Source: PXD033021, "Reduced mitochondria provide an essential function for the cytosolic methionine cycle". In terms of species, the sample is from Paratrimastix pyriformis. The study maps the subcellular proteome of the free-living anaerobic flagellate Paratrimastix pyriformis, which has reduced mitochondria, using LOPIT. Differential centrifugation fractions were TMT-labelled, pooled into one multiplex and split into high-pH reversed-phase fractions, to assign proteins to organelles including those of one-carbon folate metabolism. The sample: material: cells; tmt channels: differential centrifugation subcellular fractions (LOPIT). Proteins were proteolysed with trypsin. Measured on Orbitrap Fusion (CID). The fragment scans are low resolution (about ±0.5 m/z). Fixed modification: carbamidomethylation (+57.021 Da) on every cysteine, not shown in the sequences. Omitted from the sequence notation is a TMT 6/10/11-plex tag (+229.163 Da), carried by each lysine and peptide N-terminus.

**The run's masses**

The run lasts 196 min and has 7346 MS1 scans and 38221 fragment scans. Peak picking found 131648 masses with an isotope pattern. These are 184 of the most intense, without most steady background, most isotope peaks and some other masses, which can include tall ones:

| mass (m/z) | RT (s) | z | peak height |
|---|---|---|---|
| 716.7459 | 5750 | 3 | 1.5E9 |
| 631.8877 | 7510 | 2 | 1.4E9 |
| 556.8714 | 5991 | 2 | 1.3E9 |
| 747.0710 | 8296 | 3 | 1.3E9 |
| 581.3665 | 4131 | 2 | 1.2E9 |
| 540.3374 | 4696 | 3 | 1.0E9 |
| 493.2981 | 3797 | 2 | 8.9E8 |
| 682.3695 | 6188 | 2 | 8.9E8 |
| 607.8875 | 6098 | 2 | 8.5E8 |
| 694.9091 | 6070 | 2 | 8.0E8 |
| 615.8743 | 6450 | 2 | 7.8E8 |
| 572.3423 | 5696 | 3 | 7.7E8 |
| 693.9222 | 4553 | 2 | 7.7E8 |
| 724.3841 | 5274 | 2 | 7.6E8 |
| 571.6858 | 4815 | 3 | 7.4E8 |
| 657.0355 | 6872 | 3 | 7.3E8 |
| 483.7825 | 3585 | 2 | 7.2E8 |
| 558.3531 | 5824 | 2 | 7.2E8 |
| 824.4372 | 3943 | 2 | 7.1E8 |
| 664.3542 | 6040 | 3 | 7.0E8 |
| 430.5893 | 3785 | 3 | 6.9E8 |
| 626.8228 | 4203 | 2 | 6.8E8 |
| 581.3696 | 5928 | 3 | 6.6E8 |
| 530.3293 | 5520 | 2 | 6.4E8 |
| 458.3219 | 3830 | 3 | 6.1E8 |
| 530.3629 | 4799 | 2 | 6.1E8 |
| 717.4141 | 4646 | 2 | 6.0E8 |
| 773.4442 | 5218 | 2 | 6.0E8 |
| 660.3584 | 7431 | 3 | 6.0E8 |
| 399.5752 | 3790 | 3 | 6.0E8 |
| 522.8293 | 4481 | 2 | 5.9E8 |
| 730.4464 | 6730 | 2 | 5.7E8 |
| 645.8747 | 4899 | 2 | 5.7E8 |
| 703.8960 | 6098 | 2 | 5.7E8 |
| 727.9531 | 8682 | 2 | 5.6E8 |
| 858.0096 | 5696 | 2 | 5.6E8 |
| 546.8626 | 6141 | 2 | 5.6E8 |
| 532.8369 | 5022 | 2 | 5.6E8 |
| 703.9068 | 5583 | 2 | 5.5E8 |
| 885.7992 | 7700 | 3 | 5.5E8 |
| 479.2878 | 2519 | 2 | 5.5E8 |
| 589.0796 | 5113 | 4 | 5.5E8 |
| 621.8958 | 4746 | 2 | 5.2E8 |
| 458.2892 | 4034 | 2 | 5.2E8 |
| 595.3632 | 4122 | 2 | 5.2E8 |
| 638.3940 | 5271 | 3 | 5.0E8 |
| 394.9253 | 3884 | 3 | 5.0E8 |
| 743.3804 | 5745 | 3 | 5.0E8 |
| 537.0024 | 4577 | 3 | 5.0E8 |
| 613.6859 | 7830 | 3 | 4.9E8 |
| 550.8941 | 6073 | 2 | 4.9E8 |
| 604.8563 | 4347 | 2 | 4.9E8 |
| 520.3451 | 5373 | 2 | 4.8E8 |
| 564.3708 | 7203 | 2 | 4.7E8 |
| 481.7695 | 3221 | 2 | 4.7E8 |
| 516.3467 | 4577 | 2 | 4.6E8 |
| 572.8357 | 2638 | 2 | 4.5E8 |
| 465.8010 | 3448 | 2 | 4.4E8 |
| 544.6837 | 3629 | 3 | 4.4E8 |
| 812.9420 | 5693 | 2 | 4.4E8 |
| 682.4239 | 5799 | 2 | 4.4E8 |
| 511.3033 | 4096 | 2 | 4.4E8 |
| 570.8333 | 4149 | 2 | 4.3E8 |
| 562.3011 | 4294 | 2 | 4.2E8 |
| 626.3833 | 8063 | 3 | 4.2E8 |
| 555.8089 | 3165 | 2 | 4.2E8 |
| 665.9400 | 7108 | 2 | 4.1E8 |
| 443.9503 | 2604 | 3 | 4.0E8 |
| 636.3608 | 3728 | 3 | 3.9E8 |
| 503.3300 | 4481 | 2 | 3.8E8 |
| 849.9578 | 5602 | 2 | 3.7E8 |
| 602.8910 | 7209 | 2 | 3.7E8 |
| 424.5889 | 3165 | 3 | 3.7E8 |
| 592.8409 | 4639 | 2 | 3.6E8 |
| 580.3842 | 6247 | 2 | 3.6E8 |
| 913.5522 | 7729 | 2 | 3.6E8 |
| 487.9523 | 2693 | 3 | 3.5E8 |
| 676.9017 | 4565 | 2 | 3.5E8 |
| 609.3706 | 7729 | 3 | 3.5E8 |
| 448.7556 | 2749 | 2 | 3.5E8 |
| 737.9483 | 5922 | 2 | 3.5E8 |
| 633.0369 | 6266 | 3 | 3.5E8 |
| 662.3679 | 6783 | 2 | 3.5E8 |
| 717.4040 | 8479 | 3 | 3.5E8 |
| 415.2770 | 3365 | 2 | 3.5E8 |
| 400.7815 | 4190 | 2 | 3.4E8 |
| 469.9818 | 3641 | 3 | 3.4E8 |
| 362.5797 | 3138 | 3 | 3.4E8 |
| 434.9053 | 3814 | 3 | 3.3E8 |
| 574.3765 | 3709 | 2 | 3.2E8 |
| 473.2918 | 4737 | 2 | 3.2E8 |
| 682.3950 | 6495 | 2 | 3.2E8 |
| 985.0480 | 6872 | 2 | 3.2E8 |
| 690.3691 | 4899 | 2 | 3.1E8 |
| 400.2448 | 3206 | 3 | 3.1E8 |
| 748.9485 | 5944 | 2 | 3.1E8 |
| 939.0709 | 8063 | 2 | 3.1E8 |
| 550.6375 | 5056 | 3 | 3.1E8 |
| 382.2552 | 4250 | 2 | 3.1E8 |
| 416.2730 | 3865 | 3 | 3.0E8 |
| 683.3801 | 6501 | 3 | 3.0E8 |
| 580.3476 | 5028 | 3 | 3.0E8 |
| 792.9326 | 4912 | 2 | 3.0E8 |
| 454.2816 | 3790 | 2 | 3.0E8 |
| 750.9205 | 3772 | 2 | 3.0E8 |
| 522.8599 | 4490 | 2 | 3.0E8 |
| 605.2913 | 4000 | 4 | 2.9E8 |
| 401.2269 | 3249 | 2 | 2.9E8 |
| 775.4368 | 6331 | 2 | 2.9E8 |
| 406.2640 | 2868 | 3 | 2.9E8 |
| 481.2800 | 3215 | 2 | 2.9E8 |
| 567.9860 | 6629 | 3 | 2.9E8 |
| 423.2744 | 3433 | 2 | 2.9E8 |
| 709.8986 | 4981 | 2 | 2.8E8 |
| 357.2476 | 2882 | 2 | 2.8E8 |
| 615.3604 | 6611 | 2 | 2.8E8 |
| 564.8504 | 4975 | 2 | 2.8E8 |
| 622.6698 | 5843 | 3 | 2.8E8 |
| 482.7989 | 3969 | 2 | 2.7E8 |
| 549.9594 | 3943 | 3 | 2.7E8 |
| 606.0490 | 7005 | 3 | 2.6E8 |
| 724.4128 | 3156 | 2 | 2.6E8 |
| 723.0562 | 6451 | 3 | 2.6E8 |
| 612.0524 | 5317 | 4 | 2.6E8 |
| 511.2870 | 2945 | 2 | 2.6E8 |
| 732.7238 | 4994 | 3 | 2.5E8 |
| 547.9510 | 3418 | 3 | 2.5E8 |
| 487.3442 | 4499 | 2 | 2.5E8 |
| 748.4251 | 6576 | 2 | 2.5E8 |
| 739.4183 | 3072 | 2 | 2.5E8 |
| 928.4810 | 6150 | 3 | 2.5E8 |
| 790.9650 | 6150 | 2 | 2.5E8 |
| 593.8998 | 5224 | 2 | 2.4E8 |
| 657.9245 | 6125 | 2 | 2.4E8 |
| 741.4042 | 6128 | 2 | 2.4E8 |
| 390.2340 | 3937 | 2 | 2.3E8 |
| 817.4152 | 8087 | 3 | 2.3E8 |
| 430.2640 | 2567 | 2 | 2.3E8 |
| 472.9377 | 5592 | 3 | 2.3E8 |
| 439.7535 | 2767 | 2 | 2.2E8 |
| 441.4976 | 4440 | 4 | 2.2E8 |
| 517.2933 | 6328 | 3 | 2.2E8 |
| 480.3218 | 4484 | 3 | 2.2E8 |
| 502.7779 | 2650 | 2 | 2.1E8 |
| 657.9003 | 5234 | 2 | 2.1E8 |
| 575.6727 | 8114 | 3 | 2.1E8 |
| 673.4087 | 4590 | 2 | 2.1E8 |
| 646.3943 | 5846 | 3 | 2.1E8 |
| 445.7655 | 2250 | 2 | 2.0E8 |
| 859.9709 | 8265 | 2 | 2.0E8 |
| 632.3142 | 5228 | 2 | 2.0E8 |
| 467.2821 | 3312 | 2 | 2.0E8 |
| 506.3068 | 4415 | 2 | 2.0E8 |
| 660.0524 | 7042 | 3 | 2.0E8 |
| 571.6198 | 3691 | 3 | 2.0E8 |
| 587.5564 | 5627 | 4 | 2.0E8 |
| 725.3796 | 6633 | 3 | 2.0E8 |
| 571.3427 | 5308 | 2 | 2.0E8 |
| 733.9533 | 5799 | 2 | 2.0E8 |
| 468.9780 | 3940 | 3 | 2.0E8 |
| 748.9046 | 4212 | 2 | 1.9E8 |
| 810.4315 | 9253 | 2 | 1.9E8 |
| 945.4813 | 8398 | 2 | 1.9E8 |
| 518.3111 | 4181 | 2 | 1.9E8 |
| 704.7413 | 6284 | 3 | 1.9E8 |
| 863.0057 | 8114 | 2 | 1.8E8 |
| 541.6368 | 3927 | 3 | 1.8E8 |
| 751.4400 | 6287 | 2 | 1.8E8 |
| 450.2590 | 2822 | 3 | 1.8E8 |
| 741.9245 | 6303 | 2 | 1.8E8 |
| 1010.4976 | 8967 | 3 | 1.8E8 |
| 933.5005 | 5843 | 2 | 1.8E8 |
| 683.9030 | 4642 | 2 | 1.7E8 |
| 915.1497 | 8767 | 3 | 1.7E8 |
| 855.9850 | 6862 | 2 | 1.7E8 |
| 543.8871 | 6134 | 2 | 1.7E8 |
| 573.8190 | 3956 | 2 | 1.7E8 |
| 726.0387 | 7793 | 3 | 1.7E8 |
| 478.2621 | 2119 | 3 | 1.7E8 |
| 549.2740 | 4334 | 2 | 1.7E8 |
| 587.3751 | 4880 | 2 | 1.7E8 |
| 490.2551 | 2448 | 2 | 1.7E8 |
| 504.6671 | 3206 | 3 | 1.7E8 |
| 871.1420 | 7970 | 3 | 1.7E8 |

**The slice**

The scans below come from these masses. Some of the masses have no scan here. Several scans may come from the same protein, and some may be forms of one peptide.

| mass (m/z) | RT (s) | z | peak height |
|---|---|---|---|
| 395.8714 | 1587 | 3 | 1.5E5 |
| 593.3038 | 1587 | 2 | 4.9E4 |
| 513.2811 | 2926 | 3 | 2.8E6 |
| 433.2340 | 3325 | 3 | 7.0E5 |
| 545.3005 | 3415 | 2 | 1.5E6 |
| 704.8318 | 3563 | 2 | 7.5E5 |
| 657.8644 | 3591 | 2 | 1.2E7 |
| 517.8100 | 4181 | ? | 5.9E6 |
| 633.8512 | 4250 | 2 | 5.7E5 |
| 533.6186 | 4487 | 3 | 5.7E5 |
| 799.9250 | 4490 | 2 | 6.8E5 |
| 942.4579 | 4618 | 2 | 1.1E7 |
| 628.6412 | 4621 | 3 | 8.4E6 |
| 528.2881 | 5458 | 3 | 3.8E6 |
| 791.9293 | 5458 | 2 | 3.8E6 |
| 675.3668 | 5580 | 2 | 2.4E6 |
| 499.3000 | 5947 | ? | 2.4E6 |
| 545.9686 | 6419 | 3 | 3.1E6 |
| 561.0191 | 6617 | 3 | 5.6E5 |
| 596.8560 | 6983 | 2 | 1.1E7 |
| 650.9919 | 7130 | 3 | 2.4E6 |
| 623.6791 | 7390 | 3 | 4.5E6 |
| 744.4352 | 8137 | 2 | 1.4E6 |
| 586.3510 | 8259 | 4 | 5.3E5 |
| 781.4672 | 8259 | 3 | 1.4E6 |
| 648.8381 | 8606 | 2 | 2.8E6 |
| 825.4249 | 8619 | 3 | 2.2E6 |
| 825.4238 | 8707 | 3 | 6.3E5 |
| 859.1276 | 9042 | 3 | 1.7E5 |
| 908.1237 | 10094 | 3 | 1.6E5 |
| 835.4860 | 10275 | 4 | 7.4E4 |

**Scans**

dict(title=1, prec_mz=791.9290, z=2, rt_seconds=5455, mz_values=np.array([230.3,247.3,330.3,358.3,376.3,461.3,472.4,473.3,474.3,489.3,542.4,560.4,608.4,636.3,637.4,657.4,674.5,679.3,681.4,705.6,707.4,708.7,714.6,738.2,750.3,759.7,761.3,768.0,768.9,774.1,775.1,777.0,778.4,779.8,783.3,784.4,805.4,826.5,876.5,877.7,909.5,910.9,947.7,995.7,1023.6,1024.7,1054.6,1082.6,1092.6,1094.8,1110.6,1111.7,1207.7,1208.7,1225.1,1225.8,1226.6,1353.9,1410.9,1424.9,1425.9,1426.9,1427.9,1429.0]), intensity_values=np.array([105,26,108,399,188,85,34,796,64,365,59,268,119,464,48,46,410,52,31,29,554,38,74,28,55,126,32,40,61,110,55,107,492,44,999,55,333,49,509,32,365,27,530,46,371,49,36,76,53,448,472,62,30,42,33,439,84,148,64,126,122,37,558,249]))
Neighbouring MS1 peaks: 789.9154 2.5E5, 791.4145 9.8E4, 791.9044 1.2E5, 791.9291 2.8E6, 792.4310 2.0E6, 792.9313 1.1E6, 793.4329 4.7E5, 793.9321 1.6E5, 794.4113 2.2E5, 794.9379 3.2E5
Labelled peaks: 330.3 [a1] | 358.3 [b1 or y1-H2O] | 376.3 [y1] | 461.3 [a2] | 472.4 [b2-NH3] | 473.3 [y2] | 489.3 [b2] | 542.4 [y3-H2O] | 560.4 [y3] | 608.4 [a3] | 636.3 [b3] | 637.4 [b3 M+1] | 657.4 [y4-NH3] | 674.5 [y4] | 707.4 [b4] | 778.4 [b5] | 783.3 [parent-H2O(2+)] | 805.4 [y5] | 876.5 [y6] | 909.5 [b6] | 947.7 [y7] | 1023.6 [b7] | 1024.7 [b7 M+1] | 1082.6 [a8] | 1092.6 [b8-H2O] | 1094.8 [y8] | 1110.6 [b8] | 1111.7 [b8 M+1] | 1208.7 [y9-NH3] | 1225.8 [y9]
Peptide: QMFAAMNSPK
Confidence in the match: 0.99
Source protein: HECT E3 ubiquitin ligase (PAPYR_11101, A0ABQ8U8Q8)

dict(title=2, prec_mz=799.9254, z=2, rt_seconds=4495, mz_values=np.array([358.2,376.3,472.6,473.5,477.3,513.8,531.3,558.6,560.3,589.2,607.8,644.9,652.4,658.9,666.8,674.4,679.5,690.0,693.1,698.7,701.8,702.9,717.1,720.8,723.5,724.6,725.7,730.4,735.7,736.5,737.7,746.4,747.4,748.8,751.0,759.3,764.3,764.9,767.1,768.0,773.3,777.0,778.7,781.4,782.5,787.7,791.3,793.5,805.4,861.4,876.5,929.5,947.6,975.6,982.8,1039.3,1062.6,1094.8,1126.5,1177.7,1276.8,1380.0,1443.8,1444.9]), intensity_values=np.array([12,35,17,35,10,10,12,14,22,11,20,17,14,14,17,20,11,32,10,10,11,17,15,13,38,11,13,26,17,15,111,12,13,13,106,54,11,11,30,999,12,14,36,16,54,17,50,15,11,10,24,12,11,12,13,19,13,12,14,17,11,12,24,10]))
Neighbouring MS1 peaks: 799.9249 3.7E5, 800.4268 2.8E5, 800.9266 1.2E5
Against scan 1, the neutral mass is about 15.99 Da heavier. Shared peaks include that scan's y1, y2, y3 and y6. Shifted by that mass: that scan's b4 to 723.5.
Labelled peaks: 376.3 [y1] | 473.5 [y2] | 560.3 [y3] | 723.5 [b4] | 724.6 [b4 M+1] | 876.5 [y6]
Peptide: QM[+15.9949]FAAMNSPK
Confidence in the match: 0.90
Source protein: HECT E3 ubiquitin ligase (PAPYR_11101, A0ABQ8U8Q8)

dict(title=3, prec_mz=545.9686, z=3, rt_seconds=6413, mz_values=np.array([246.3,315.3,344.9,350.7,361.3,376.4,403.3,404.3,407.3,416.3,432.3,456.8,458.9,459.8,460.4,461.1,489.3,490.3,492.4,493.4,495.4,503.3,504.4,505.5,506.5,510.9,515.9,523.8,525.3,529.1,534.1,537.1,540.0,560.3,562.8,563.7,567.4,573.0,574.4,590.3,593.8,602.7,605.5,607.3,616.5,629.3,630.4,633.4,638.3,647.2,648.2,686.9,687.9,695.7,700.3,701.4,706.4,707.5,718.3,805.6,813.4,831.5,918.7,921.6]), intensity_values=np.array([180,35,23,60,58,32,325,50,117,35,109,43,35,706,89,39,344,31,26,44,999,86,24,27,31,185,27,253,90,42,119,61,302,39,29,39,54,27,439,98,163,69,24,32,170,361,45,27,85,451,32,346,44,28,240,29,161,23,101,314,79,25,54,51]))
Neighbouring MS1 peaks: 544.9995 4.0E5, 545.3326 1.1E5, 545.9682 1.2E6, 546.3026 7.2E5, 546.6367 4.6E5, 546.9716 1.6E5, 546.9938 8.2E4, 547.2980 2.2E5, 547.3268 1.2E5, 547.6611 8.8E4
Labelled peaks: 246.3 [y2] | 361.3 [y3] | 407.3 [y9-H2O(2+)] | 416.3 [y9(2+)] | 432.3 [y4] | 489.3 [y5] | 490.3 [y5 M+1] | 495.4 [b7(2+)] | 523.8 [b8(2+)] | 540.0 [parent-H2O(3+)] | 574.4 [b9(2+)] | 590.3 [y6] | 593.8 [b10-H2O(2+)] | 607.3 [b3] | 638.3 [b11(2+)] | 647.2 [y7] | 648.2 [y7 M+1] | 686.9 [b12-H2O(2+)] | 700.3 [y8-H2O] | 701.4 [y8-H2O M+1] | 706.4 [b4] | 707.5 [b4 M+1] | 718.3 [y8] | 805.6 [b5] | 831.5 [y9] | 918.7 [b6]
Peptide: EFTVVLAGTGADAR
Confidence in the match: 0.99
Source protein: D-alanine--D-alanine ligase (PAPYR_10366, A0ABQ8U680)

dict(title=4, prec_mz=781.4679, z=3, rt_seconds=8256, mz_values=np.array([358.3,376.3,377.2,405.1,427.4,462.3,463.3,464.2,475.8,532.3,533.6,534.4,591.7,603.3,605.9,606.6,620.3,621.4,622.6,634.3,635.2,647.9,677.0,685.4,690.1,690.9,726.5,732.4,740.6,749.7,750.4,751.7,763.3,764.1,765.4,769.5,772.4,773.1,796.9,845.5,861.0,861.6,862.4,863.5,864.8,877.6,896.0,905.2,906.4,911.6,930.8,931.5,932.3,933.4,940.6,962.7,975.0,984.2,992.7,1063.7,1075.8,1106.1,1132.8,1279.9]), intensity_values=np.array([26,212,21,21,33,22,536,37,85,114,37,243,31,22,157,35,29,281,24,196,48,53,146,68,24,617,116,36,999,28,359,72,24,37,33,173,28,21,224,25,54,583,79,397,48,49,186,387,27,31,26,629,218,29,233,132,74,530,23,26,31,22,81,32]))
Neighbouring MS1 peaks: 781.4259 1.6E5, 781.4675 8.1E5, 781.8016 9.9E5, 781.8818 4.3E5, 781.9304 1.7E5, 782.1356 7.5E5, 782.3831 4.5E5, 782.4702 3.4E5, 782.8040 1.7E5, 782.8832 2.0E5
Labelled peaks: 358.3 [y1-H2O] | 376.3 [y1] | 377.2 [y1 M+1] | 463.3 [y2] | 464.2 [y2 M+1] | 475.8 [b7(2+)] | 532.3 [b8(2+)] | 534.4 [y3] | 605.9 [b9(2+)] | 621.4 [y4] | 622.6 [y4 M+1] | 634.3 [b10(2+)] | 690.9 [b11(2+)] | 740.6 [b12(2+)] | 750.4 [y5] | 796.9 [b13(2+) or y13(2+)] | 845.5 [y6-H2O] | 861.6 [b14(2+)] | 863.5 [y6] | 896.0 [b15-H2O(2+)] | 905.2 [b15(2+)] | 931.5 [b16-H2O(2+)] | 940.6 [b16(2+)] | 962.7 [y7] | 984.2 [b17(2+)] | 1063.7 [b8] | 1075.8 [y8] | 1132.8 [y9]
Peptide: LGLTHAQLFGLVIESASK
Confidence in the match: 0.99
Source protein: D-alanine--D-alanine ligase (PAPYR_10366, A0ABQ8U680)

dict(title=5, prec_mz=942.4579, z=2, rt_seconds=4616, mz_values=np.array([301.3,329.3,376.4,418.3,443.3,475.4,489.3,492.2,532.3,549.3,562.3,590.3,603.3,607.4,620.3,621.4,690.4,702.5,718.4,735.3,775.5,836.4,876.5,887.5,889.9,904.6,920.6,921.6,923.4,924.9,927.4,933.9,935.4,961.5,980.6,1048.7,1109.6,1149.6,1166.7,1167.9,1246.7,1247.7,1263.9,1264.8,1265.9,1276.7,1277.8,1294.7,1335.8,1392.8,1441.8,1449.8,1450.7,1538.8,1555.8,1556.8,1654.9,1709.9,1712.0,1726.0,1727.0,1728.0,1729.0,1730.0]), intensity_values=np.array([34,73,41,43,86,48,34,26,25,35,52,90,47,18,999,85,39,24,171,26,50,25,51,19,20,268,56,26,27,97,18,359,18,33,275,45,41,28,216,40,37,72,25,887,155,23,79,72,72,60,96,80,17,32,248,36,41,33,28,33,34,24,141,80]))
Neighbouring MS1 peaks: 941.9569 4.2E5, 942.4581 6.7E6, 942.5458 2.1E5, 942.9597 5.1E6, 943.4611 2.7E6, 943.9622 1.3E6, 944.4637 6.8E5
Labelled peaks: 301.3 [a1] | 329.3 [b1] | 418.3 [y3-NH3] | 443.3 [b2] | 475.4 [y4-NH3] | 590.3 [b3] | 603.3 [y6-NH3] | 620.3 [y6] | 621.4 [y6 M+1] | 718.4 [y7-NH3 or b4] | 775.5 [b5] | 836.4 [y8] | 876.5 [a6] | 904.6 [b6] | 933.9 [parent-H2O(2+)] | 961.5 [b7] | 980.6 [y10] | 1048.7 [b8] | 1109.6 [y11] | 1166.7 [y12] | 1167.9 [y12 M+1] | 1246.7 [b10-H2O] | 1247.7 [b10-NH3] | 1264.8 [b10] | 1265.9 [b10 M+1] | 1276.7 [y13-H2O] | 1294.7 [y13] | 1335.8 [b11] | 1392.8 [b12] | 1441.8 [y14] | 1449.8 [b13] | 1450.7 [b13 M+1] | 1538.8 [y15-NH3] | 1555.8 [y15] | 1556.8 [y15 M+1] | 1709.9 [b15]
Peptide: VNFQGEGSTDAGGPYR
Confidence in the match: 0.99
Source protein: HECT E3 ubiquitin ligase (PAPYR_11101, A0ABQ8U8Q8)

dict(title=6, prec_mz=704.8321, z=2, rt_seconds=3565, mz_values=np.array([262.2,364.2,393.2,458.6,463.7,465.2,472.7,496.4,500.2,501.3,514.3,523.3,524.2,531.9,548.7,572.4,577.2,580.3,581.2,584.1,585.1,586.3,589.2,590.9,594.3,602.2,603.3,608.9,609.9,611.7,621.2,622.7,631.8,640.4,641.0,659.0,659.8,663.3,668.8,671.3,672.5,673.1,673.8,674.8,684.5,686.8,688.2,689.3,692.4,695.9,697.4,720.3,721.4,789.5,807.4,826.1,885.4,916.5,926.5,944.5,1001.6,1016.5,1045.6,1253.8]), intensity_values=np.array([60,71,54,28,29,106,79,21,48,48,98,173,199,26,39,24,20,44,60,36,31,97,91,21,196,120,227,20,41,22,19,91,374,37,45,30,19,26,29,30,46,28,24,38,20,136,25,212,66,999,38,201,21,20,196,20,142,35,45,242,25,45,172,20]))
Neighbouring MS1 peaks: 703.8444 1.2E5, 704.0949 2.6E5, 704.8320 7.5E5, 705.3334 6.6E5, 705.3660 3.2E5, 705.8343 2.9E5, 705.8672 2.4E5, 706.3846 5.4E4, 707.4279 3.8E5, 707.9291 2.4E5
Labelled peaks: 364.2 [y3] | 393.2 [b1] | 465.2 [y4] | 496.4 [a2] | 514.3 [b7-H2O(2+)] | 523.3 [b7(2+)] | 524.2 [b2] | 594.3 [b8-H2O(2+)] | 602.2 [y5] | 603.3 [b3-H2O] | 631.8 [b9(2+)] | 671.3 [y6-H2O] | 689.3 [y6] | 692.4 [a4] | 695.9 [parent-H2O(2+)] | 720.3 [b4] | 721.4 [b4 M+1] | 789.5 [b5-H2O] | 807.4 [b5] | 885.4 [y8] | 916.5 [a6] | 926.5 [b6-H2O] | 944.5 [b6] | 1016.5 [y9] | 1045.6 [b7]
Peptide: YMPVSHTCGQ
Confidence in the match: 0.99
Source protein: HECT E3 ubiquitin ligase (PAPYR_11101, A0ABQ8U8Q8)

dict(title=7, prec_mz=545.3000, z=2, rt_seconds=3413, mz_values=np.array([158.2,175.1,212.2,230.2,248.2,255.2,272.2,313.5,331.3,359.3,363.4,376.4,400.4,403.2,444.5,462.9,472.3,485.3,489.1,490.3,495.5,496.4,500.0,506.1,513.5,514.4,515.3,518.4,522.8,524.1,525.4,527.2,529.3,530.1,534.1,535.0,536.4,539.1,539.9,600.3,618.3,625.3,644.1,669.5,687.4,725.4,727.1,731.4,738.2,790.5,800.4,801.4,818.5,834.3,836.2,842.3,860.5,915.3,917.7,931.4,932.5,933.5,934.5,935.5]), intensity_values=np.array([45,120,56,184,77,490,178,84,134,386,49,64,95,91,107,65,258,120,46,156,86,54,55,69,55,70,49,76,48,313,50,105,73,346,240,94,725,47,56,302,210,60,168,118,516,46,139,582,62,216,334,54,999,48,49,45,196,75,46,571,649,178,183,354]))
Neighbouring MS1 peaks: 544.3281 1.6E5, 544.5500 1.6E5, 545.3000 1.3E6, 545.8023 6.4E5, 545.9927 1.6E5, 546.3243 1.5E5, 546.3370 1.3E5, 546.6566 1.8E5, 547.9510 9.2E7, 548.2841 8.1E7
Labelled peaks: 158.2 [y1-NH3] | 175.1 [y1] | 255.2 [y2-NH3] | 272.2 [y2] | 331.3 [a1] | 359.3 [b1] | 403.2 [y3] | 444.5 [a2] | 472.3 [b2 or y4-H2O] | 490.3 [y4] | 536.4 [parent-H2O(2+)] | 600.3 [b3] | 618.3 [y5] | 669.5 [b4-H2O] | 687.4 [b4] | 731.4 [y6] | 790.5 [a5] | 800.4 [b5-H2O] | 818.5 [b5]
Peptide: ELQSMPR
Confidence in the match: 0.99
Source protein: Uncharacterized protein (PAPYR_2596, A0ABQ8URQ1)

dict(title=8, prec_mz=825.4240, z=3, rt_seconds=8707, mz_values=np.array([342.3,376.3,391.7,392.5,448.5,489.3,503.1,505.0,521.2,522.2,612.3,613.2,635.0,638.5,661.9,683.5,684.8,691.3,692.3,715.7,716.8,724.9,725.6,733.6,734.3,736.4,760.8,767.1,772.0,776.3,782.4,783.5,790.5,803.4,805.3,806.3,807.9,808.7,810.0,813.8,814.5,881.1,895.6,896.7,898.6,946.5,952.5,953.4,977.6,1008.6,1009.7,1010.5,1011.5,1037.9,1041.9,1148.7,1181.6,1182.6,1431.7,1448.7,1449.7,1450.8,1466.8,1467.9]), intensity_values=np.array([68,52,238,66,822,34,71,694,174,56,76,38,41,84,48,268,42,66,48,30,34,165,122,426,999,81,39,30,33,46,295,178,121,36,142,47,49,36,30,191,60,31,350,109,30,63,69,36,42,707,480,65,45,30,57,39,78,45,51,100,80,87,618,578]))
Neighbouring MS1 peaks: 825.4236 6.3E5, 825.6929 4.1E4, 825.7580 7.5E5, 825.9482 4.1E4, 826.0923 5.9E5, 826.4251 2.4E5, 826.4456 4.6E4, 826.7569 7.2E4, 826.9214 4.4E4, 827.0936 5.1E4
Labelled peaks: 391.7 [b6(2+)] | 448.5 [b7(2+)] | 505.0 [b8(2+)] | 521.2 [y4] | 522.2 [y4 M+1] | 612.3 [b4] | 613.2 [b4 M+1] | 635.0 [y11(2+)] | 638.5 [b11-H2O(2+)] | 683.5 [b5] | 691.3 [y6] | 724.9 [y13-H2O(2+)] | 733.6 [y13(2+)] | 782.4 [b6] | 783.5 [b6 M+1] | 790.5 [y14(2+)] | 895.6 [b7] | 977.6 [b17(2+)] | 1008.6 [b8] | 1009.7 [b8 M+1] | 1181.6 [y10] | 1182.6 [y10 M+1] | 1448.7 [y13-H2O] | 1449.7 [y13-H2O M+1] | 1466.8 [y13] | 1467.9 [y13 M+1]
Peptide: DPGLAVLIPTSNNFN[+0.9840]GLGECR
Confidence in the match: 0.45
Runners-up: DPGLAVLIPTSNN[+0.9840]FNGLGECR 0.30; DPGLAVLIPTSN[+0.9840]NFNGLGECR 0.25
The fragments leave the site open.
Source protein: HECT E3 ubiquitin ligase (PAPYR_11101, A0ABQ8U8Q8)

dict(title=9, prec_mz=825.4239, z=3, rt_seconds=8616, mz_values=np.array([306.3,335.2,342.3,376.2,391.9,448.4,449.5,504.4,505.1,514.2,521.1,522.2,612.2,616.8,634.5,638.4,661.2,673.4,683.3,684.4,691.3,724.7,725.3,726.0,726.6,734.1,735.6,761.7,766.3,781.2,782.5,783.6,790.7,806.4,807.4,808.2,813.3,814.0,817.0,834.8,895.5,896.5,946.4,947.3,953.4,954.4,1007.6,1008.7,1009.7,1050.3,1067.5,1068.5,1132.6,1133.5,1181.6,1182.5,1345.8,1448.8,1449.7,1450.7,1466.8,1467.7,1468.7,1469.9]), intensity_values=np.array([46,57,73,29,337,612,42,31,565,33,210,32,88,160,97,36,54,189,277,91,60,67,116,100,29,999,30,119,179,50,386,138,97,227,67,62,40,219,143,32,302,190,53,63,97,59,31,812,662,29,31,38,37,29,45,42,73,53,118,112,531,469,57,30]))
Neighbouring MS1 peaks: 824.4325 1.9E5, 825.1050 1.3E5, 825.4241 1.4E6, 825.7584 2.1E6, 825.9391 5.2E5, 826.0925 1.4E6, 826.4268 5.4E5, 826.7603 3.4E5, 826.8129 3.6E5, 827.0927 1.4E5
Labelled peaks: 335.2 [y2] | 391.9 [b6(2+)] | 448.4 [b7(2+)] | 505.1 [b8(2+)] | 521.1 [y4] | 522.2 [y4 M+1] | 634.5 [y11(2+) or y5] | 638.4 [b11-H2O(2+)] | 673.4 [y6-H2O] | 683.3 [b5] | 684.4 [b5 M+1] | 691.3 [y6] | 725.3 [y13-NH3(2+) or y13-H2O(2+)] | 734.1 [y13(2+)] | 761.7 [b13(2+)] | 782.5 [b6] | 783.6 [b6 M+1] | 790.7 [y14(2+)] | 806.4 [y7] | 807.4 [y7 M+1] | 895.5 [b7] | 953.4 [y8] | 954.4 [y8 M+1] | 1008.7 [b8] | 1009.7 [b8 M+1] | 1067.5 [y9] | 1181.6 [y10] | 1182.5 [y10 M+1] | 1449.7 [y13-NH3] | 1450.7 [y13-NH3 M+1] | 1466.8 [y13] | 1467.7 [y13 M+1]
Peptide: DPGLAVLIPTSNNFN[+0.9840]GLGECR
Confidence in the match: 0.99
Source protein: HECT E3 ubiquitin ligase (PAPYR_11101, A0ABQ8U8Q8)

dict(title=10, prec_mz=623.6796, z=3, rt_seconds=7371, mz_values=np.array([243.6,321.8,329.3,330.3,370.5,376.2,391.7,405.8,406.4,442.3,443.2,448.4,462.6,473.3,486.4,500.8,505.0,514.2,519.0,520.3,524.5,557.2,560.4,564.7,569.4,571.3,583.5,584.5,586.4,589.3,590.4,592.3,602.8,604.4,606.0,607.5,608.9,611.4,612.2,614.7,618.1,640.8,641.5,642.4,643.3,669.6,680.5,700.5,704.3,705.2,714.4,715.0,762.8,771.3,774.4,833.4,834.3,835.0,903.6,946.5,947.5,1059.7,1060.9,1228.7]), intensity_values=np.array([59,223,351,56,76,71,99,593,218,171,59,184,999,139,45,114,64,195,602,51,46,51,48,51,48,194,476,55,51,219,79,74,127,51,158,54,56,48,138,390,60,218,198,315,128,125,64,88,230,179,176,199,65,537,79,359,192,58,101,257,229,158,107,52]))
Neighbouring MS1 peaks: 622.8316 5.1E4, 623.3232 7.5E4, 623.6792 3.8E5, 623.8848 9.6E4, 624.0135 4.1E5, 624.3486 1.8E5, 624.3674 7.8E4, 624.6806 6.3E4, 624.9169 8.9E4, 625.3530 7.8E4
Labelled peaks: 321.8 [b3(2+)] | 329.3 [y3] | 370.5 [b4(2+)] | 405.8 [b5(2+)] | 442.3 [y4] | 443.2 [y4 M+1] | 462.6 [b6(2+)] | 486.4 [a2] | 514.2 [b2] | 519.0 [b7(2+)] | 571.3 [y5-H2O] | 583.5 [b8(2+)] | 589.3 [y5] | 590.4 [y5 M+1] | 614.7 [y11(2+)] | 640.8 [b9(2+)] | 642.4 [b3] | 643.3 [b3 M+1] | 704.3 [y6] | 714.4 [b10(2+)] | 771.3 [b11(2+)] | 833.4 [y7] | 834.3 [y7 M+1] | 946.5 [y8] | 1059.7 [y9]
Peptide: FHQPAILEDFLPGR
Confidence in the match: 0.99
Source protein: D-alanine--D-alanine ligase (PAPYR_10366, A0ABQ8U680)

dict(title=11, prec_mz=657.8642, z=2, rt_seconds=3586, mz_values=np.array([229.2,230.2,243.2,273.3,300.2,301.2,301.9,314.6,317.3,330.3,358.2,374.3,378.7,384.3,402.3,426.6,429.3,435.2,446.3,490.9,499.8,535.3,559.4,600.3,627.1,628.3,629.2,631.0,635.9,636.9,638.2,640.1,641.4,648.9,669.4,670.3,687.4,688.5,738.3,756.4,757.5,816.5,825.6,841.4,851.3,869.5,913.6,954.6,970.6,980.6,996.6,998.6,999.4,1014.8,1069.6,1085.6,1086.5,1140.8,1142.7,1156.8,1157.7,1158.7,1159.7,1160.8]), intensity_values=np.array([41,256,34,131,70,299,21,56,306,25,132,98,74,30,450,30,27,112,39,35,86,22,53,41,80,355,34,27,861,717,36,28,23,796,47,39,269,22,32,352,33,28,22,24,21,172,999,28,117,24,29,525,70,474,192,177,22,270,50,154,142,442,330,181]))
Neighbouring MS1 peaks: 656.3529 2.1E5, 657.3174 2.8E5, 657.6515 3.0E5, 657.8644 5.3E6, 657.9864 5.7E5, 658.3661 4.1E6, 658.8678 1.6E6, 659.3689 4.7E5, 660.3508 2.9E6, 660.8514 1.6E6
Labelled peaks: 229.2 [y2-NH3] | 273.3 [a1] | 300.2 [y3-NH3] | 301.2 [b1] | 317.3 [y3] | 374.3 [a2] | 384.3 [b2-H2O] | 402.3 [b2] | 429.3 [y4-NH3] | 446.3 [y4] | 559.4 [y5] | 628.3 [b4] | 629.2 [b4 M+1] | 648.9 [parent-H2O(2+)] | 669.4 [y6-H2O] | 687.4 [y6] | 688.5 [y6 M+1] | 756.4 [b5] | 757.5 [b5 M+1] | 816.5 [y7] | 869.5 [b6] | 913.6 [y8] | 970.6 [a7] | 980.6 [b7-H2O] | 996.6 [y9-H2O] | 998.6 [b7] | 999.4 [b7 M+1] | 1014.8 [y9] | 1069.6 [b8] | 1140.8 [b9]
Peptide: ATPEQLEAAR
Confidence in the match: 0.99
Source protein: D-alanine--D-alanine ligase (PAPYR_10366, A0ABQ8U680)

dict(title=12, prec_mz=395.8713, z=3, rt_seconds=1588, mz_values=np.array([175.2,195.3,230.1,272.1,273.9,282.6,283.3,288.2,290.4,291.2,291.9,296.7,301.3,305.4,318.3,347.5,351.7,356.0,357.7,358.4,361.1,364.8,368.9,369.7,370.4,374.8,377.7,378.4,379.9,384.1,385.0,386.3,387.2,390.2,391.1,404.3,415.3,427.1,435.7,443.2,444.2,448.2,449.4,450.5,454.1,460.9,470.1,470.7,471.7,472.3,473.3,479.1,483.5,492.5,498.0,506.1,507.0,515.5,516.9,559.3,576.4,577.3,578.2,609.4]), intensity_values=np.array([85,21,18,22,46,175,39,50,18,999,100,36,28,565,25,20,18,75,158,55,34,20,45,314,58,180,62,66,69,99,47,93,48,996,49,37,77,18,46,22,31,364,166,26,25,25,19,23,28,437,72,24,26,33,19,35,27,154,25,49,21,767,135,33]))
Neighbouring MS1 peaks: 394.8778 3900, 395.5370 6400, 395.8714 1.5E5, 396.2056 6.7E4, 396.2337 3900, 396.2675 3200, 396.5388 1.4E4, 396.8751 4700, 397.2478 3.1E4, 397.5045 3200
Labelled peaks: 175.2 [y1] | 288.2 [y2] | 301.3 [b1] | 305.4 [b4(2+)] | 357.7 [y5(2+)] | 369.7 [b5(2+)] | 386.3 [y6(2+)] | 390.2 [parent-H2O(3+)] | 415.3 [b2] | 448.2 [y3] | 472.3 [b3] | 473.3 [b3 M+1] | 577.3 [y4] | 578.2 [y4 M+1] | 609.4 [b4]
Peptide: ANGHECIR
Confidence in the match: 0.99
Source protein: D-alanine--D-alanine ligase (PAPYR_10366, A0ABQ8U680)

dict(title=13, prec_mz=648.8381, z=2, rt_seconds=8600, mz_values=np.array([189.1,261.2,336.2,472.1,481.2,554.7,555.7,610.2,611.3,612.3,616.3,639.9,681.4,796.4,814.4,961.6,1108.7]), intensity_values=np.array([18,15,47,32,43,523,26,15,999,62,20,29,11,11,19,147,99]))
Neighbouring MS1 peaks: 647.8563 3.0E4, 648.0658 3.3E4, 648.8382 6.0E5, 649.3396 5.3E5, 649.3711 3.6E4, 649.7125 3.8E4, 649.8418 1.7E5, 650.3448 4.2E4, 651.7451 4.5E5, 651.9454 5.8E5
Labelled peaks: 189.1 [y2] | 336.2 [y3] | 616.3 [b4] | 639.9 [parent-H2O(2+)] | 681.4 [y6] | 814.4 [b6] | 961.6 [b7] | 1108.7 [b8]
Peptide: AEADPTFFLG
Confidence in the match: 0.90
Source protein: HECT E3 ubiquitin ligase (PAPYR_11101, A0ABQ8U8Q8)

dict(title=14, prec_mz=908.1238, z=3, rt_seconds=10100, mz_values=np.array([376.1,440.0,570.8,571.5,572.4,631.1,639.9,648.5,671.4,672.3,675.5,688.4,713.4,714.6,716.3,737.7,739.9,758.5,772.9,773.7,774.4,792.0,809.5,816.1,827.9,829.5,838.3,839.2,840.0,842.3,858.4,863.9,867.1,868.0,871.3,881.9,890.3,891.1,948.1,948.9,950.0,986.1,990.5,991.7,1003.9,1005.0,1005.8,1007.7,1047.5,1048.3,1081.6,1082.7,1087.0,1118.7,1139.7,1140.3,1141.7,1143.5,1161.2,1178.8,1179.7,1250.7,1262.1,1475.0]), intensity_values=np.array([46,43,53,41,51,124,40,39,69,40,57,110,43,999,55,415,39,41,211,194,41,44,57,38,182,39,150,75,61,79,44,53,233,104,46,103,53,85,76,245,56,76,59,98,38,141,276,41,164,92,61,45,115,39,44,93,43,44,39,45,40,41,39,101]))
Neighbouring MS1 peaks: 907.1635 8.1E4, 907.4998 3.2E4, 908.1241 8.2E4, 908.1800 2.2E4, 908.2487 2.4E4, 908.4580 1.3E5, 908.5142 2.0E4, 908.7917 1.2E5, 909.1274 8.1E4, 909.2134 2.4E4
Labelled peaks: 714.6 [y6] | 737.7 [b11(2+)] | 758.5 [b5] | 772.9 [b12(2+)] | 809.5 [y7-H2O] | 827.9 [y7] | 867.1 [b14(2+)] | 948.9 [b15(2+)] | 1005.0 [b16(2+)] | 1047.5 [y9] | 1048.3 [y9 M+1] | 1178.8 [y10] | 1179.7 [y10 M+1]
Peptide: WGVVSCLDDLVAMGYIPQQEGR
Confidence in the match: 0.90
Source protein: D-alanine--D-alanine ligase (PAPYR_10366, A0ABQ8U680)

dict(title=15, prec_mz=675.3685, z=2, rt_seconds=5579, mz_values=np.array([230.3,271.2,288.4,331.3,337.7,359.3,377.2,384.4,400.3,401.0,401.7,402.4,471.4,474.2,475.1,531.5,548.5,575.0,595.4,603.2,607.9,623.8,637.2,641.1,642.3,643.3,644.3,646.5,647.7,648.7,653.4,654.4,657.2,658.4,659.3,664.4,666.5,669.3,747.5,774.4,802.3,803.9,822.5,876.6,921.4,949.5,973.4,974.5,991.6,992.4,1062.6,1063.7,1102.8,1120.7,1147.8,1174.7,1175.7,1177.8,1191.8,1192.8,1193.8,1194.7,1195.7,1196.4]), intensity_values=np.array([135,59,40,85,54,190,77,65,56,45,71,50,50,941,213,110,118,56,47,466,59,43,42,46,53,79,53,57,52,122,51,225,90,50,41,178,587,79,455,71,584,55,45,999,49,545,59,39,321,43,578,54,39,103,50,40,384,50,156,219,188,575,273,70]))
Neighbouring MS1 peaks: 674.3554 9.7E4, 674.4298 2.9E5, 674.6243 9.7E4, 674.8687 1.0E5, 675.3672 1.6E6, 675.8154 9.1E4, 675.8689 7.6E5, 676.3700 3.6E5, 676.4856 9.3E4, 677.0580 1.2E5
Labelled peaks: 271.2 [y2-NH3] | 288.4 [y2] | 331.3 [a1] | 359.3 [b1] | 384.4 [y3-NH3] | 474.2 [b2] | 475.1 [b2 M+1] | 531.5 [y4-NH3] | 548.5 [y4] | 603.2 [b3] | 666.5 [parent-H2O(2+)] | 747.5 [y6] | 774.4 [a5] | 802.3 [b5] | 876.6 [y7] | 949.5 [b6] | 973.4 [y8-H2O] | 991.6 [y8] | 992.4 [y8 M+1] | 1062.6 [b7] | 1063.7 [b7 M+1] | 1175.7 [b8]
Peptide: EDEAQFLIR
Confidence in the match: 0.99
Source protein: DNA ligase (PAPYR_788, A0ABQ8UXC2)

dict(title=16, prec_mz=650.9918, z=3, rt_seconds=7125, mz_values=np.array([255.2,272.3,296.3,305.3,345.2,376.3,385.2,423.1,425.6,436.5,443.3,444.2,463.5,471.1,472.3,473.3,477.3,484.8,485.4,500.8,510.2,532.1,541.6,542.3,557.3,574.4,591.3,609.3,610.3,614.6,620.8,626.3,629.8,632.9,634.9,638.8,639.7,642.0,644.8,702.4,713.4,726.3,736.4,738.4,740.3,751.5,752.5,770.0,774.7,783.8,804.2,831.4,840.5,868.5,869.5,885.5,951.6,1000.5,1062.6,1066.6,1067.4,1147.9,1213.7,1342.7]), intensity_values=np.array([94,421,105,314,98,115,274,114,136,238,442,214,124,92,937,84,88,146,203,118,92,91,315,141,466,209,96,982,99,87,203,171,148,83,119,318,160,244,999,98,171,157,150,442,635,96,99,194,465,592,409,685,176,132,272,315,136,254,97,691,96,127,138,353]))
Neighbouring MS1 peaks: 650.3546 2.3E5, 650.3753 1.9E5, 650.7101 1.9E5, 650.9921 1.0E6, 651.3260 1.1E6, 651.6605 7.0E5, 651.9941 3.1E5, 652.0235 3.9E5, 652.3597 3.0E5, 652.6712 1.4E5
Labelled peaks: 272.3 [y2] | 305.3 [y5(2+)] | 345.2 [b1] | 385.2 [y3] | 443.3 [y7(2+)] | 472.3 [y4] | 473.3 [y4 M+1] | 500.8 [y8(2+)] | 557.3 [b3] | 574.4 [y9(2+)] | 591.3 [y5-H2O] | 609.3 [y5] | 610.3 [y5 M+1] | 738.4 [y6] | 740.3 [b10(2+)] | 783.8 [b11(2+)] | 804.2 [y13(2+)] | 831.4 [b12-H2O(2+)] | 840.5 [b12(2+)] | 868.5 [y7-NH3] | 885.5 [y7] | 951.6 [b6] | 1000.5 [y8] | 1066.6 [b7] | 1067.4 [b7 M+1] | 1213.7 [b8] | 1342.7 [b9]
Peptide: DVLSCFDFEHSIPR
Confidence in the match: 0.99
Source protein: HECT E3 ubiquitin ligase (PAPYR_11101, A0ABQ8U8Q8)

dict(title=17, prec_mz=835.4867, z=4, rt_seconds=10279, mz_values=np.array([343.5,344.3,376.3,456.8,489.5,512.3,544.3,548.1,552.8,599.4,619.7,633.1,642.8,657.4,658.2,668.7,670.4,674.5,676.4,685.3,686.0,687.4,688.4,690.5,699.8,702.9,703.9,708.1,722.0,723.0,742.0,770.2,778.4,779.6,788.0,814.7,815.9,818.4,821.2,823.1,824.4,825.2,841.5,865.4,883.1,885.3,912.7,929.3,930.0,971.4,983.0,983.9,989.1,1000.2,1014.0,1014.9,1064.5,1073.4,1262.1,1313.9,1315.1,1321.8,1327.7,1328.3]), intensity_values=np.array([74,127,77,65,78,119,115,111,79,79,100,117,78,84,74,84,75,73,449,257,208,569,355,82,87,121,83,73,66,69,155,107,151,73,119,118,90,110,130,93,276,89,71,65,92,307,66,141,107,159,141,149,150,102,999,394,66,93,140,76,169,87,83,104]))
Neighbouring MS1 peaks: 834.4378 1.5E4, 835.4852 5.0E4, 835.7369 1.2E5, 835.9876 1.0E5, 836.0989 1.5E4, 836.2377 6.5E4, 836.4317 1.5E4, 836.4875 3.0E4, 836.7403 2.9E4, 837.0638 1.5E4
Labelled peaks: 344.3 [b1] | 376.3 [y1] | 489.5 [y2] | 657.4 [y10(2+) or y13(3+)] | 670.4 [y4-NH3] | 687.4 [y4] | 742.0 [b11(2+)] | 818.4 [y5] | 929.3 [y12(2+) or y20(3+)] | 1014.0 [b13(2+)] | 1313.9 [y10]
Peptide: NPLNLELSQMLWKPLVGEMPTLK
Confidence in the match: 0.90
Source protein: HECT E3 ubiquitin ligase (PAPYR_11101, A0ABQ8U8Q8)

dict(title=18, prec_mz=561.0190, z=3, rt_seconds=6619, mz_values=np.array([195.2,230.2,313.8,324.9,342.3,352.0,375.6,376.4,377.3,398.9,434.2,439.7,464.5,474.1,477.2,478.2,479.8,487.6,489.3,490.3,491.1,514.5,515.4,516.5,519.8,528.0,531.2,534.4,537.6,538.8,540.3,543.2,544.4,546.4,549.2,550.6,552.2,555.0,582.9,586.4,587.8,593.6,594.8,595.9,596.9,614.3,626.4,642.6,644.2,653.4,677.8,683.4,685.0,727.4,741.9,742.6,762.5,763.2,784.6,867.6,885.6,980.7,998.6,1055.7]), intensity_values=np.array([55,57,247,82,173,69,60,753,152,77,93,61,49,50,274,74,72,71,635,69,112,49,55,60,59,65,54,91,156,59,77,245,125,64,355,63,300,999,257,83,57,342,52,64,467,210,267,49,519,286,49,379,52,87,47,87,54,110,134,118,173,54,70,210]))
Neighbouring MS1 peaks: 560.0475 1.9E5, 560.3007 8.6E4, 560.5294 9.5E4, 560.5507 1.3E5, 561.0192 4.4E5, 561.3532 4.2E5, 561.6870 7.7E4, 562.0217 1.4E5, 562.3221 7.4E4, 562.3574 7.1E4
Labelled peaks: 313.8 [y3(2+)] | 342.3 [y4(2+)] | 376.4 [y1] | 377.3 [y1 M+1] | 398.9 [y5(2+)] | 434.2 [b7-H2O(2+)] | 489.3 [y2] | 490.3 [y2 M+1] | 491.1 [b8-H2O(2+)] | 515.4 [a3] | 534.4 [y8(2+)] | 543.2 [b3] | 555.0 [parent-H2O(3+)] | 586.4 [a4] | 596.9 [b10(2+)] | 614.3 [b4] | 626.4 [y3] | 653.4 [b11(2+)] | 683.4 [y4] | 727.4 [b5] | 784.6 [b6] | 867.6 [b7-H2O] | 885.6 [b7] | 998.6 [b8] | 1055.7 [b9]
Peptide: ALEALGTLGHLK
Confidence in the match: 0.99
Source protein: D-alanine--D-alanine ligase (PAPYR_10366, A0ABQ8U680)

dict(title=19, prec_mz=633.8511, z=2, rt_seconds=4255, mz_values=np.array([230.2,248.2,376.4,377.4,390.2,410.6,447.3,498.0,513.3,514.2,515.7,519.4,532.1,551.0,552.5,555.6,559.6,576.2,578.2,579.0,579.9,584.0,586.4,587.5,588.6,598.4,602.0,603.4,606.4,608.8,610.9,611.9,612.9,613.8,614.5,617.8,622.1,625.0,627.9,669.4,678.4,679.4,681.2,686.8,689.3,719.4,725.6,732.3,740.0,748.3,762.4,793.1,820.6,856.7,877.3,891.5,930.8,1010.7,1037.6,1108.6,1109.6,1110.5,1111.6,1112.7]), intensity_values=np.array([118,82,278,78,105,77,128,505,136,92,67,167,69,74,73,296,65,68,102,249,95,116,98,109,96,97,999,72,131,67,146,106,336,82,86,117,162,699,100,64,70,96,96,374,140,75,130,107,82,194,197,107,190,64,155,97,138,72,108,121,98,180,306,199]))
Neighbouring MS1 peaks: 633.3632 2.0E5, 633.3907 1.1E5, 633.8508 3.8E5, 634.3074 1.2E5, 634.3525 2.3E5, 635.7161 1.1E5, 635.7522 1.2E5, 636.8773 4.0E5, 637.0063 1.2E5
Labelled peaks: 376.4 [y1] | 377.4 [y1 M+1] | 390.2 [b1] | 447.3 [y2] | 519.4 [b2] | 576.2 [b3] | 578.2 [y3] | 625.0 [parent-H2O(2+)] | 689.3 [b4] | 748.3 [y5] | 820.6 [b5] | 891.5 [b6]
Peptide: CEGLMAK
Confidence in the match: 0.98
Source protein: DNA ligase (PAPYR_788, A0ABQ8UXC2)

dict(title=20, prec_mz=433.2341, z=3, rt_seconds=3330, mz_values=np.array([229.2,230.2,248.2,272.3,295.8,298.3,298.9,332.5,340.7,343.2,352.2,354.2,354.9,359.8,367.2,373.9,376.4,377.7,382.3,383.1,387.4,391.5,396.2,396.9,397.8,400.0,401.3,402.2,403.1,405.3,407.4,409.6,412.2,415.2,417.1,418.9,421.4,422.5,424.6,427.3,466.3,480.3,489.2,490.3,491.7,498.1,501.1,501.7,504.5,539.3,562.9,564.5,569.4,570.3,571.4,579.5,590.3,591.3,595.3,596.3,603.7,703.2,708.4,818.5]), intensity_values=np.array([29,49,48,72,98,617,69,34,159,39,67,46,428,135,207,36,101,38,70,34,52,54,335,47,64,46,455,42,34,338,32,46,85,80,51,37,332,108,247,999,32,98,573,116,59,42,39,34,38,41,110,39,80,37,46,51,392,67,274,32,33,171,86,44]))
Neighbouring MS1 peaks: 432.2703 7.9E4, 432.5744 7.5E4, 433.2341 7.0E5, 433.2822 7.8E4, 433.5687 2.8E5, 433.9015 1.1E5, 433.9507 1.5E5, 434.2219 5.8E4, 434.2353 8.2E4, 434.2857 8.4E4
Labelled peaks: 272.3 [y2] | 295.8 [y5(2+)] | 298.3 [b3(2+)] | 352.2 [y6(2+)] | 354.9 [b4(2+)] | 367.2 [b1] | 396.2 [b5-H2O(2+)] | 405.3 [b5(2+)] | 415.2 [y3-NH3] | 427.3 [parent-H2O(3+)] | 466.3 [y8(2+)] | 480.3 [b2] | 489.2 [y4] | 490.3 [y4 M+1] | 590.3 [y5] | 591.3 [y5 M+1] | 595.3 [b3] | 596.3 [b3 M+1] | 703.2 [y6] | 708.4 [b4] | 818.5 [y7]
Peptide: HLDLTGCPR
Confidence in the match: 0.99
Source protein: D-alanine--D-alanine ligase (PAPYR_10366, A0ABQ8U680)

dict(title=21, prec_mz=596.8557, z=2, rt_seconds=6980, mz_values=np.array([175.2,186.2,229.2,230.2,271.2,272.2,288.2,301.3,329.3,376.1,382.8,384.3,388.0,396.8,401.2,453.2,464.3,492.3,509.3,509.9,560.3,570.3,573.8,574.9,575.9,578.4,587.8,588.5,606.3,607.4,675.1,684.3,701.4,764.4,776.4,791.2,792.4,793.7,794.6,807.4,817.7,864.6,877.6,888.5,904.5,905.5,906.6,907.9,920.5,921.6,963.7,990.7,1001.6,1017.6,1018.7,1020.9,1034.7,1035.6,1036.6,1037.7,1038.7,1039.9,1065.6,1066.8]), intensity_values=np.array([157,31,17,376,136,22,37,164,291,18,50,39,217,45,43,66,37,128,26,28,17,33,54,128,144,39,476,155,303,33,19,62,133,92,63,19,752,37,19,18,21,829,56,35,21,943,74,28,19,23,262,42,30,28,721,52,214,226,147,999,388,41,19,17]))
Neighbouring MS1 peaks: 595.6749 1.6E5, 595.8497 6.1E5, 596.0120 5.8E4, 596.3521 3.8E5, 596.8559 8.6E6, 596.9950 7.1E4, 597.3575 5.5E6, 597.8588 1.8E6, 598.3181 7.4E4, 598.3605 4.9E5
Labelled peaks: 175.2 [y1] | 271.2 [y2-NH3] | 288.2 [y2] | 301.3 [a1] | 329.3 [b1] | 384.3 [y3-NH3] | 401.2 [y3] | 464.3 [a2] | 492.3 [b2] | 570.3 [y4-NH3] | 578.4 [a3] | 587.8 [parent-H2O(2+)] | 606.3 [b3] | 607.4 [b3 M+1] | 701.4 [y5] | 764.4 [a4] | 792.4 [b4] | 864.6 [y6] | 877.6 [a5] | 888.5 [b5-NH3] | 905.5 [b5] | 906.6 [b5 M+1] | 990.7 [a6] | 1001.6 [b6-NH3] | 1018.7 [b6]
Peptide: VYNWLLR
Confidence in the match: 0.99
Source protein: HECT E3 ubiquitin ligase (PAPYR_11101, A0ABQ8U8Q8)

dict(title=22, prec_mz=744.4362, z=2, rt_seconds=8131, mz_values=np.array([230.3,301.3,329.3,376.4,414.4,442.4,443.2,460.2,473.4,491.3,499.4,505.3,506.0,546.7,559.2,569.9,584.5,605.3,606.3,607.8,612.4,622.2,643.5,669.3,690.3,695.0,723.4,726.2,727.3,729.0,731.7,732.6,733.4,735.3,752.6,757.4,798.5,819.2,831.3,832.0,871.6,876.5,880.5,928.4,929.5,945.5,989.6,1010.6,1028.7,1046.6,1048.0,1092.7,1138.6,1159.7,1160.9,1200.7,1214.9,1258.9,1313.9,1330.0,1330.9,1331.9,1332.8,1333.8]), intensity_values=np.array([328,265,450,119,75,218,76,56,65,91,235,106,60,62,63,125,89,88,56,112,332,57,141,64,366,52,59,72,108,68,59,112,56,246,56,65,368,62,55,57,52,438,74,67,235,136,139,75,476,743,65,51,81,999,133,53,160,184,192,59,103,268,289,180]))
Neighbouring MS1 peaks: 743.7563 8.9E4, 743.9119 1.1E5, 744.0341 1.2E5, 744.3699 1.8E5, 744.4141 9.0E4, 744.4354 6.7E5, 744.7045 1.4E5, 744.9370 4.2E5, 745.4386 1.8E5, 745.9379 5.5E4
Labelled peaks: 301.3 [a1] | 329.3 [b1] | 414.4 [a2] | 442.4 [b2] | 460.2 [y3] | 499.4 [b3] | 559.2 [y4] | 584.5 [a4] | 612.4 [b4] | 669.3 [b5] | 690.3 [y5] | 735.3 [parent-H2O(2+)] | 798.5 [b6] | 876.5 [y7] | 929.5 [b7] | 989.6 [y8] | 1010.6 [b8-H2O] | 1028.7 [b8] | 1046.6 [y9] | 1159.7 [y10] | 1160.9 [y10 M+1] | 1214.9 [b9] | 1313.9 [b10]
Peptide: VIGIGEMVWVR
Confidence in the match: 0.99
Source protein: D-alanine--D-alanine ligase (PAPYR_10366, A0ABQ8U680)

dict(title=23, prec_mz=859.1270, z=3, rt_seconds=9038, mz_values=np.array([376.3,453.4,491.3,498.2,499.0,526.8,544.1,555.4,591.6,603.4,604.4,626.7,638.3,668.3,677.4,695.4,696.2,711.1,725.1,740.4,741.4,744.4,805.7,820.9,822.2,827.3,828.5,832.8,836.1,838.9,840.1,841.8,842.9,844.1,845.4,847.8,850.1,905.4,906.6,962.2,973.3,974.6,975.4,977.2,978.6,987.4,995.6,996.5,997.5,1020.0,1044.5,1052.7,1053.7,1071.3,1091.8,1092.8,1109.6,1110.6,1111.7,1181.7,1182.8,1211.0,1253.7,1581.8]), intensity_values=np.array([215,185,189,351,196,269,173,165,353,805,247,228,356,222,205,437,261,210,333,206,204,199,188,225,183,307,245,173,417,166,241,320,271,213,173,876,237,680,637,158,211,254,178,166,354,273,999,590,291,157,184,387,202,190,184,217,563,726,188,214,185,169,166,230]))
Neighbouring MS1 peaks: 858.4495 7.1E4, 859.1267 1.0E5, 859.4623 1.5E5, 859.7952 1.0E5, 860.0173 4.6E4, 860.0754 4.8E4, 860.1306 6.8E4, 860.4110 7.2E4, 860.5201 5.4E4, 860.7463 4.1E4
Labelled peaks: 491.3 [b2] | 555.4 [y10(2+)] | 603.4 [y5] | 604.4 [y5 M+1] | 638.3 [b3] | 677.4 [b10(2+) or b4-H2O] | 695.4 [b4] | 725.1 [b11-H2O(2+)] | 740.4 [y6] | 827.3 [y7] | 836.1 [y15(2+)] | 905.4 [b6] | 987.4 [b16(2+)] | 995.6 [y9] | 996.5 [y9 M+1] | 1052.7 [b7] | 1053.7 [b7 M+1] | 1071.3 [b18(2+)] | 1109.6 [y10] | 1181.7 [b8] | 1182.8 [b8 M+1]
Peptide: NFFGPLFEATINPASHPALFR
Confidence in the match: 0.99
Source protein: AMP deaminase (PAPYR_3742, A0ABQ8UNI2)

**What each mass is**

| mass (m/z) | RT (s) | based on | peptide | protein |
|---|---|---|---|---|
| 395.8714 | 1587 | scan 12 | ANGHECIR | D-alanine--D-alanine ligase (A0ABQ8U680) |
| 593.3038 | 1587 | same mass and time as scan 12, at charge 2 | ANGHECIR | D-alanine--D-alanine ligase (A0ABQ8U680) |
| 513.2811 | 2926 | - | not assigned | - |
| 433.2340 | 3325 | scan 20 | HLDLTGCPR | D-alanine--D-alanine ligase (A0ABQ8U680) |
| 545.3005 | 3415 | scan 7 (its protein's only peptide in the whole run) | ELQSMPR | Uncharacterized protein (A0ABQ8URQ1) (rests on one peptide) |
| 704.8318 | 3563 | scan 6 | YMPVSHTCGQ | HECT E3 ubiquitin ligase (A0ABQ8U8Q8) |
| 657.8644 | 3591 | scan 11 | ATPEQLEAAR | D-alanine--D-alanine ligase (A0ABQ8U680) |
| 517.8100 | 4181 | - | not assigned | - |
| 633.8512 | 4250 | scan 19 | CEGLMAK | DNA ligase (A0ABQ8UXC2) |
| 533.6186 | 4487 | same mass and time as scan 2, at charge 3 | QM[+15.9949]FAAMNSPK | HECT E3 ubiquitin ligase (A0ABQ8U8Q8) |
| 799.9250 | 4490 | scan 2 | QM[+15.9949]FAAMNSPK | HECT E3 ubiquitin ligase (A0ABQ8U8Q8) |
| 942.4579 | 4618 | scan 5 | VNFQGEGSTDAGGPYR | HECT E3 ubiquitin ligase (A0ABQ8U8Q8) |
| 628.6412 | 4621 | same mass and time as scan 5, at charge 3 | VNFQGEGSTDAGGPYR | HECT E3 ubiquitin ligase (A0ABQ8U8Q8) |
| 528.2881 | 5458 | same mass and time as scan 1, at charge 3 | QMFAAMNSPK | HECT E3 ubiquitin ligase (A0ABQ8U8Q8) |
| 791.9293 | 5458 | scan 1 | QMFAAMNSPK | HECT E3 ubiquitin ligase (A0ABQ8U8Q8) |
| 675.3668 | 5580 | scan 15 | EDEAQFLIR | DNA ligase (A0ABQ8UXC2) |
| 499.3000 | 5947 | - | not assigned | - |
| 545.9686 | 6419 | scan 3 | EFTVVLAGTGADAR | D-alanine--D-alanine ligase (A0ABQ8U680) |
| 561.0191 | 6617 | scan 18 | ALEALGTLGHLK | D-alanine--D-alanine ligase (A0ABQ8U680) |
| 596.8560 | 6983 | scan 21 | VYNWLLR | HECT E3 ubiquitin ligase (A0ABQ8U8Q8) |
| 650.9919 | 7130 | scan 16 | DVLSCFDFEHSIPR | HECT E3 ubiquitin ligase (A0ABQ8U8Q8) |
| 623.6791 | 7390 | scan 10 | FHQPAILEDFLPGR | D-alanine--D-alanine ligase (A0ABQ8U680) |
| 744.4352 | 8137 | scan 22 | VIGIGEMVWVR | D-alanine--D-alanine ligase (A0ABQ8U680) |
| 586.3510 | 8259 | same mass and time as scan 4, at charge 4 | LGLTHAQLFGLVIESASK | D-alanine--D-alanine ligase (A0ABQ8U680) |
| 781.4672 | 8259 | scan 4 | LGLTHAQLFGLVIESASK | D-alanine--D-alanine ligase (A0ABQ8U680) |
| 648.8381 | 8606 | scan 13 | AEADPTFFLG | HECT E3 ubiquitin ligase (A0ABQ8U8Q8) |
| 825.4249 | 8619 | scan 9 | DPGLAVLIPTSNNFN[+0.9840]GLGECR | HECT E3 ubiquitin ligase (A0ABQ8U8Q8) |
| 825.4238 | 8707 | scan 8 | DPGLAVLIPTSNNFN[+0.9840]GLGECR (site uncertain) | HECT E3 ubiquitin ligase (A0ABQ8U8Q8) |
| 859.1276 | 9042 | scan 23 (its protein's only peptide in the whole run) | NFFGPLFEATINPASHPALFR | AMP deaminase (A0ABQ8UNI2) (rests on one peptide) |
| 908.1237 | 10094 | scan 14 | WGVVSCLDDLVAMGYIPQQEGR | D-alanine--D-alanine ligase (A0ABQ8U680) |
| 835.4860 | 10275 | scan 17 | NPLNLELSQMLWKPLVGEMPTLK | HECT E3 ubiquitin ligase (A0ABQ8U8Q8) |

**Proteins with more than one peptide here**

- Scans 1, 2, 5, 6, 8, 9, 13, 16, 17 and 21: 8 peptides of HECT E3 ubiquitin ligase (PAPYR_11101, A0ABQ8U8Q8). These scans cover residues 2923-2932, 3035-3055, 3198-3213, 3231-3251, 3281-3290, 3301-3323 and 3533-3542 of its 3582 residues.
- Scans 3, 4, 10, 11, 12, 14, 18, 20 and 22: 9 peptides of D-alanine--D-alanine ligase (PAPYR_10366, A0ABQ8U680). These scans cover residues 205-213, 362-373, 639-646, 725-746, 800-838, 928-945 and 957-966 of its 980 residues.
- Scans 15 and 19: 2 peptides of DNA ligase (PAPYR_788, A0ABQ8UXC2). These scans cover residues 1000-1008 and 1321-1327 of its 1524 residues.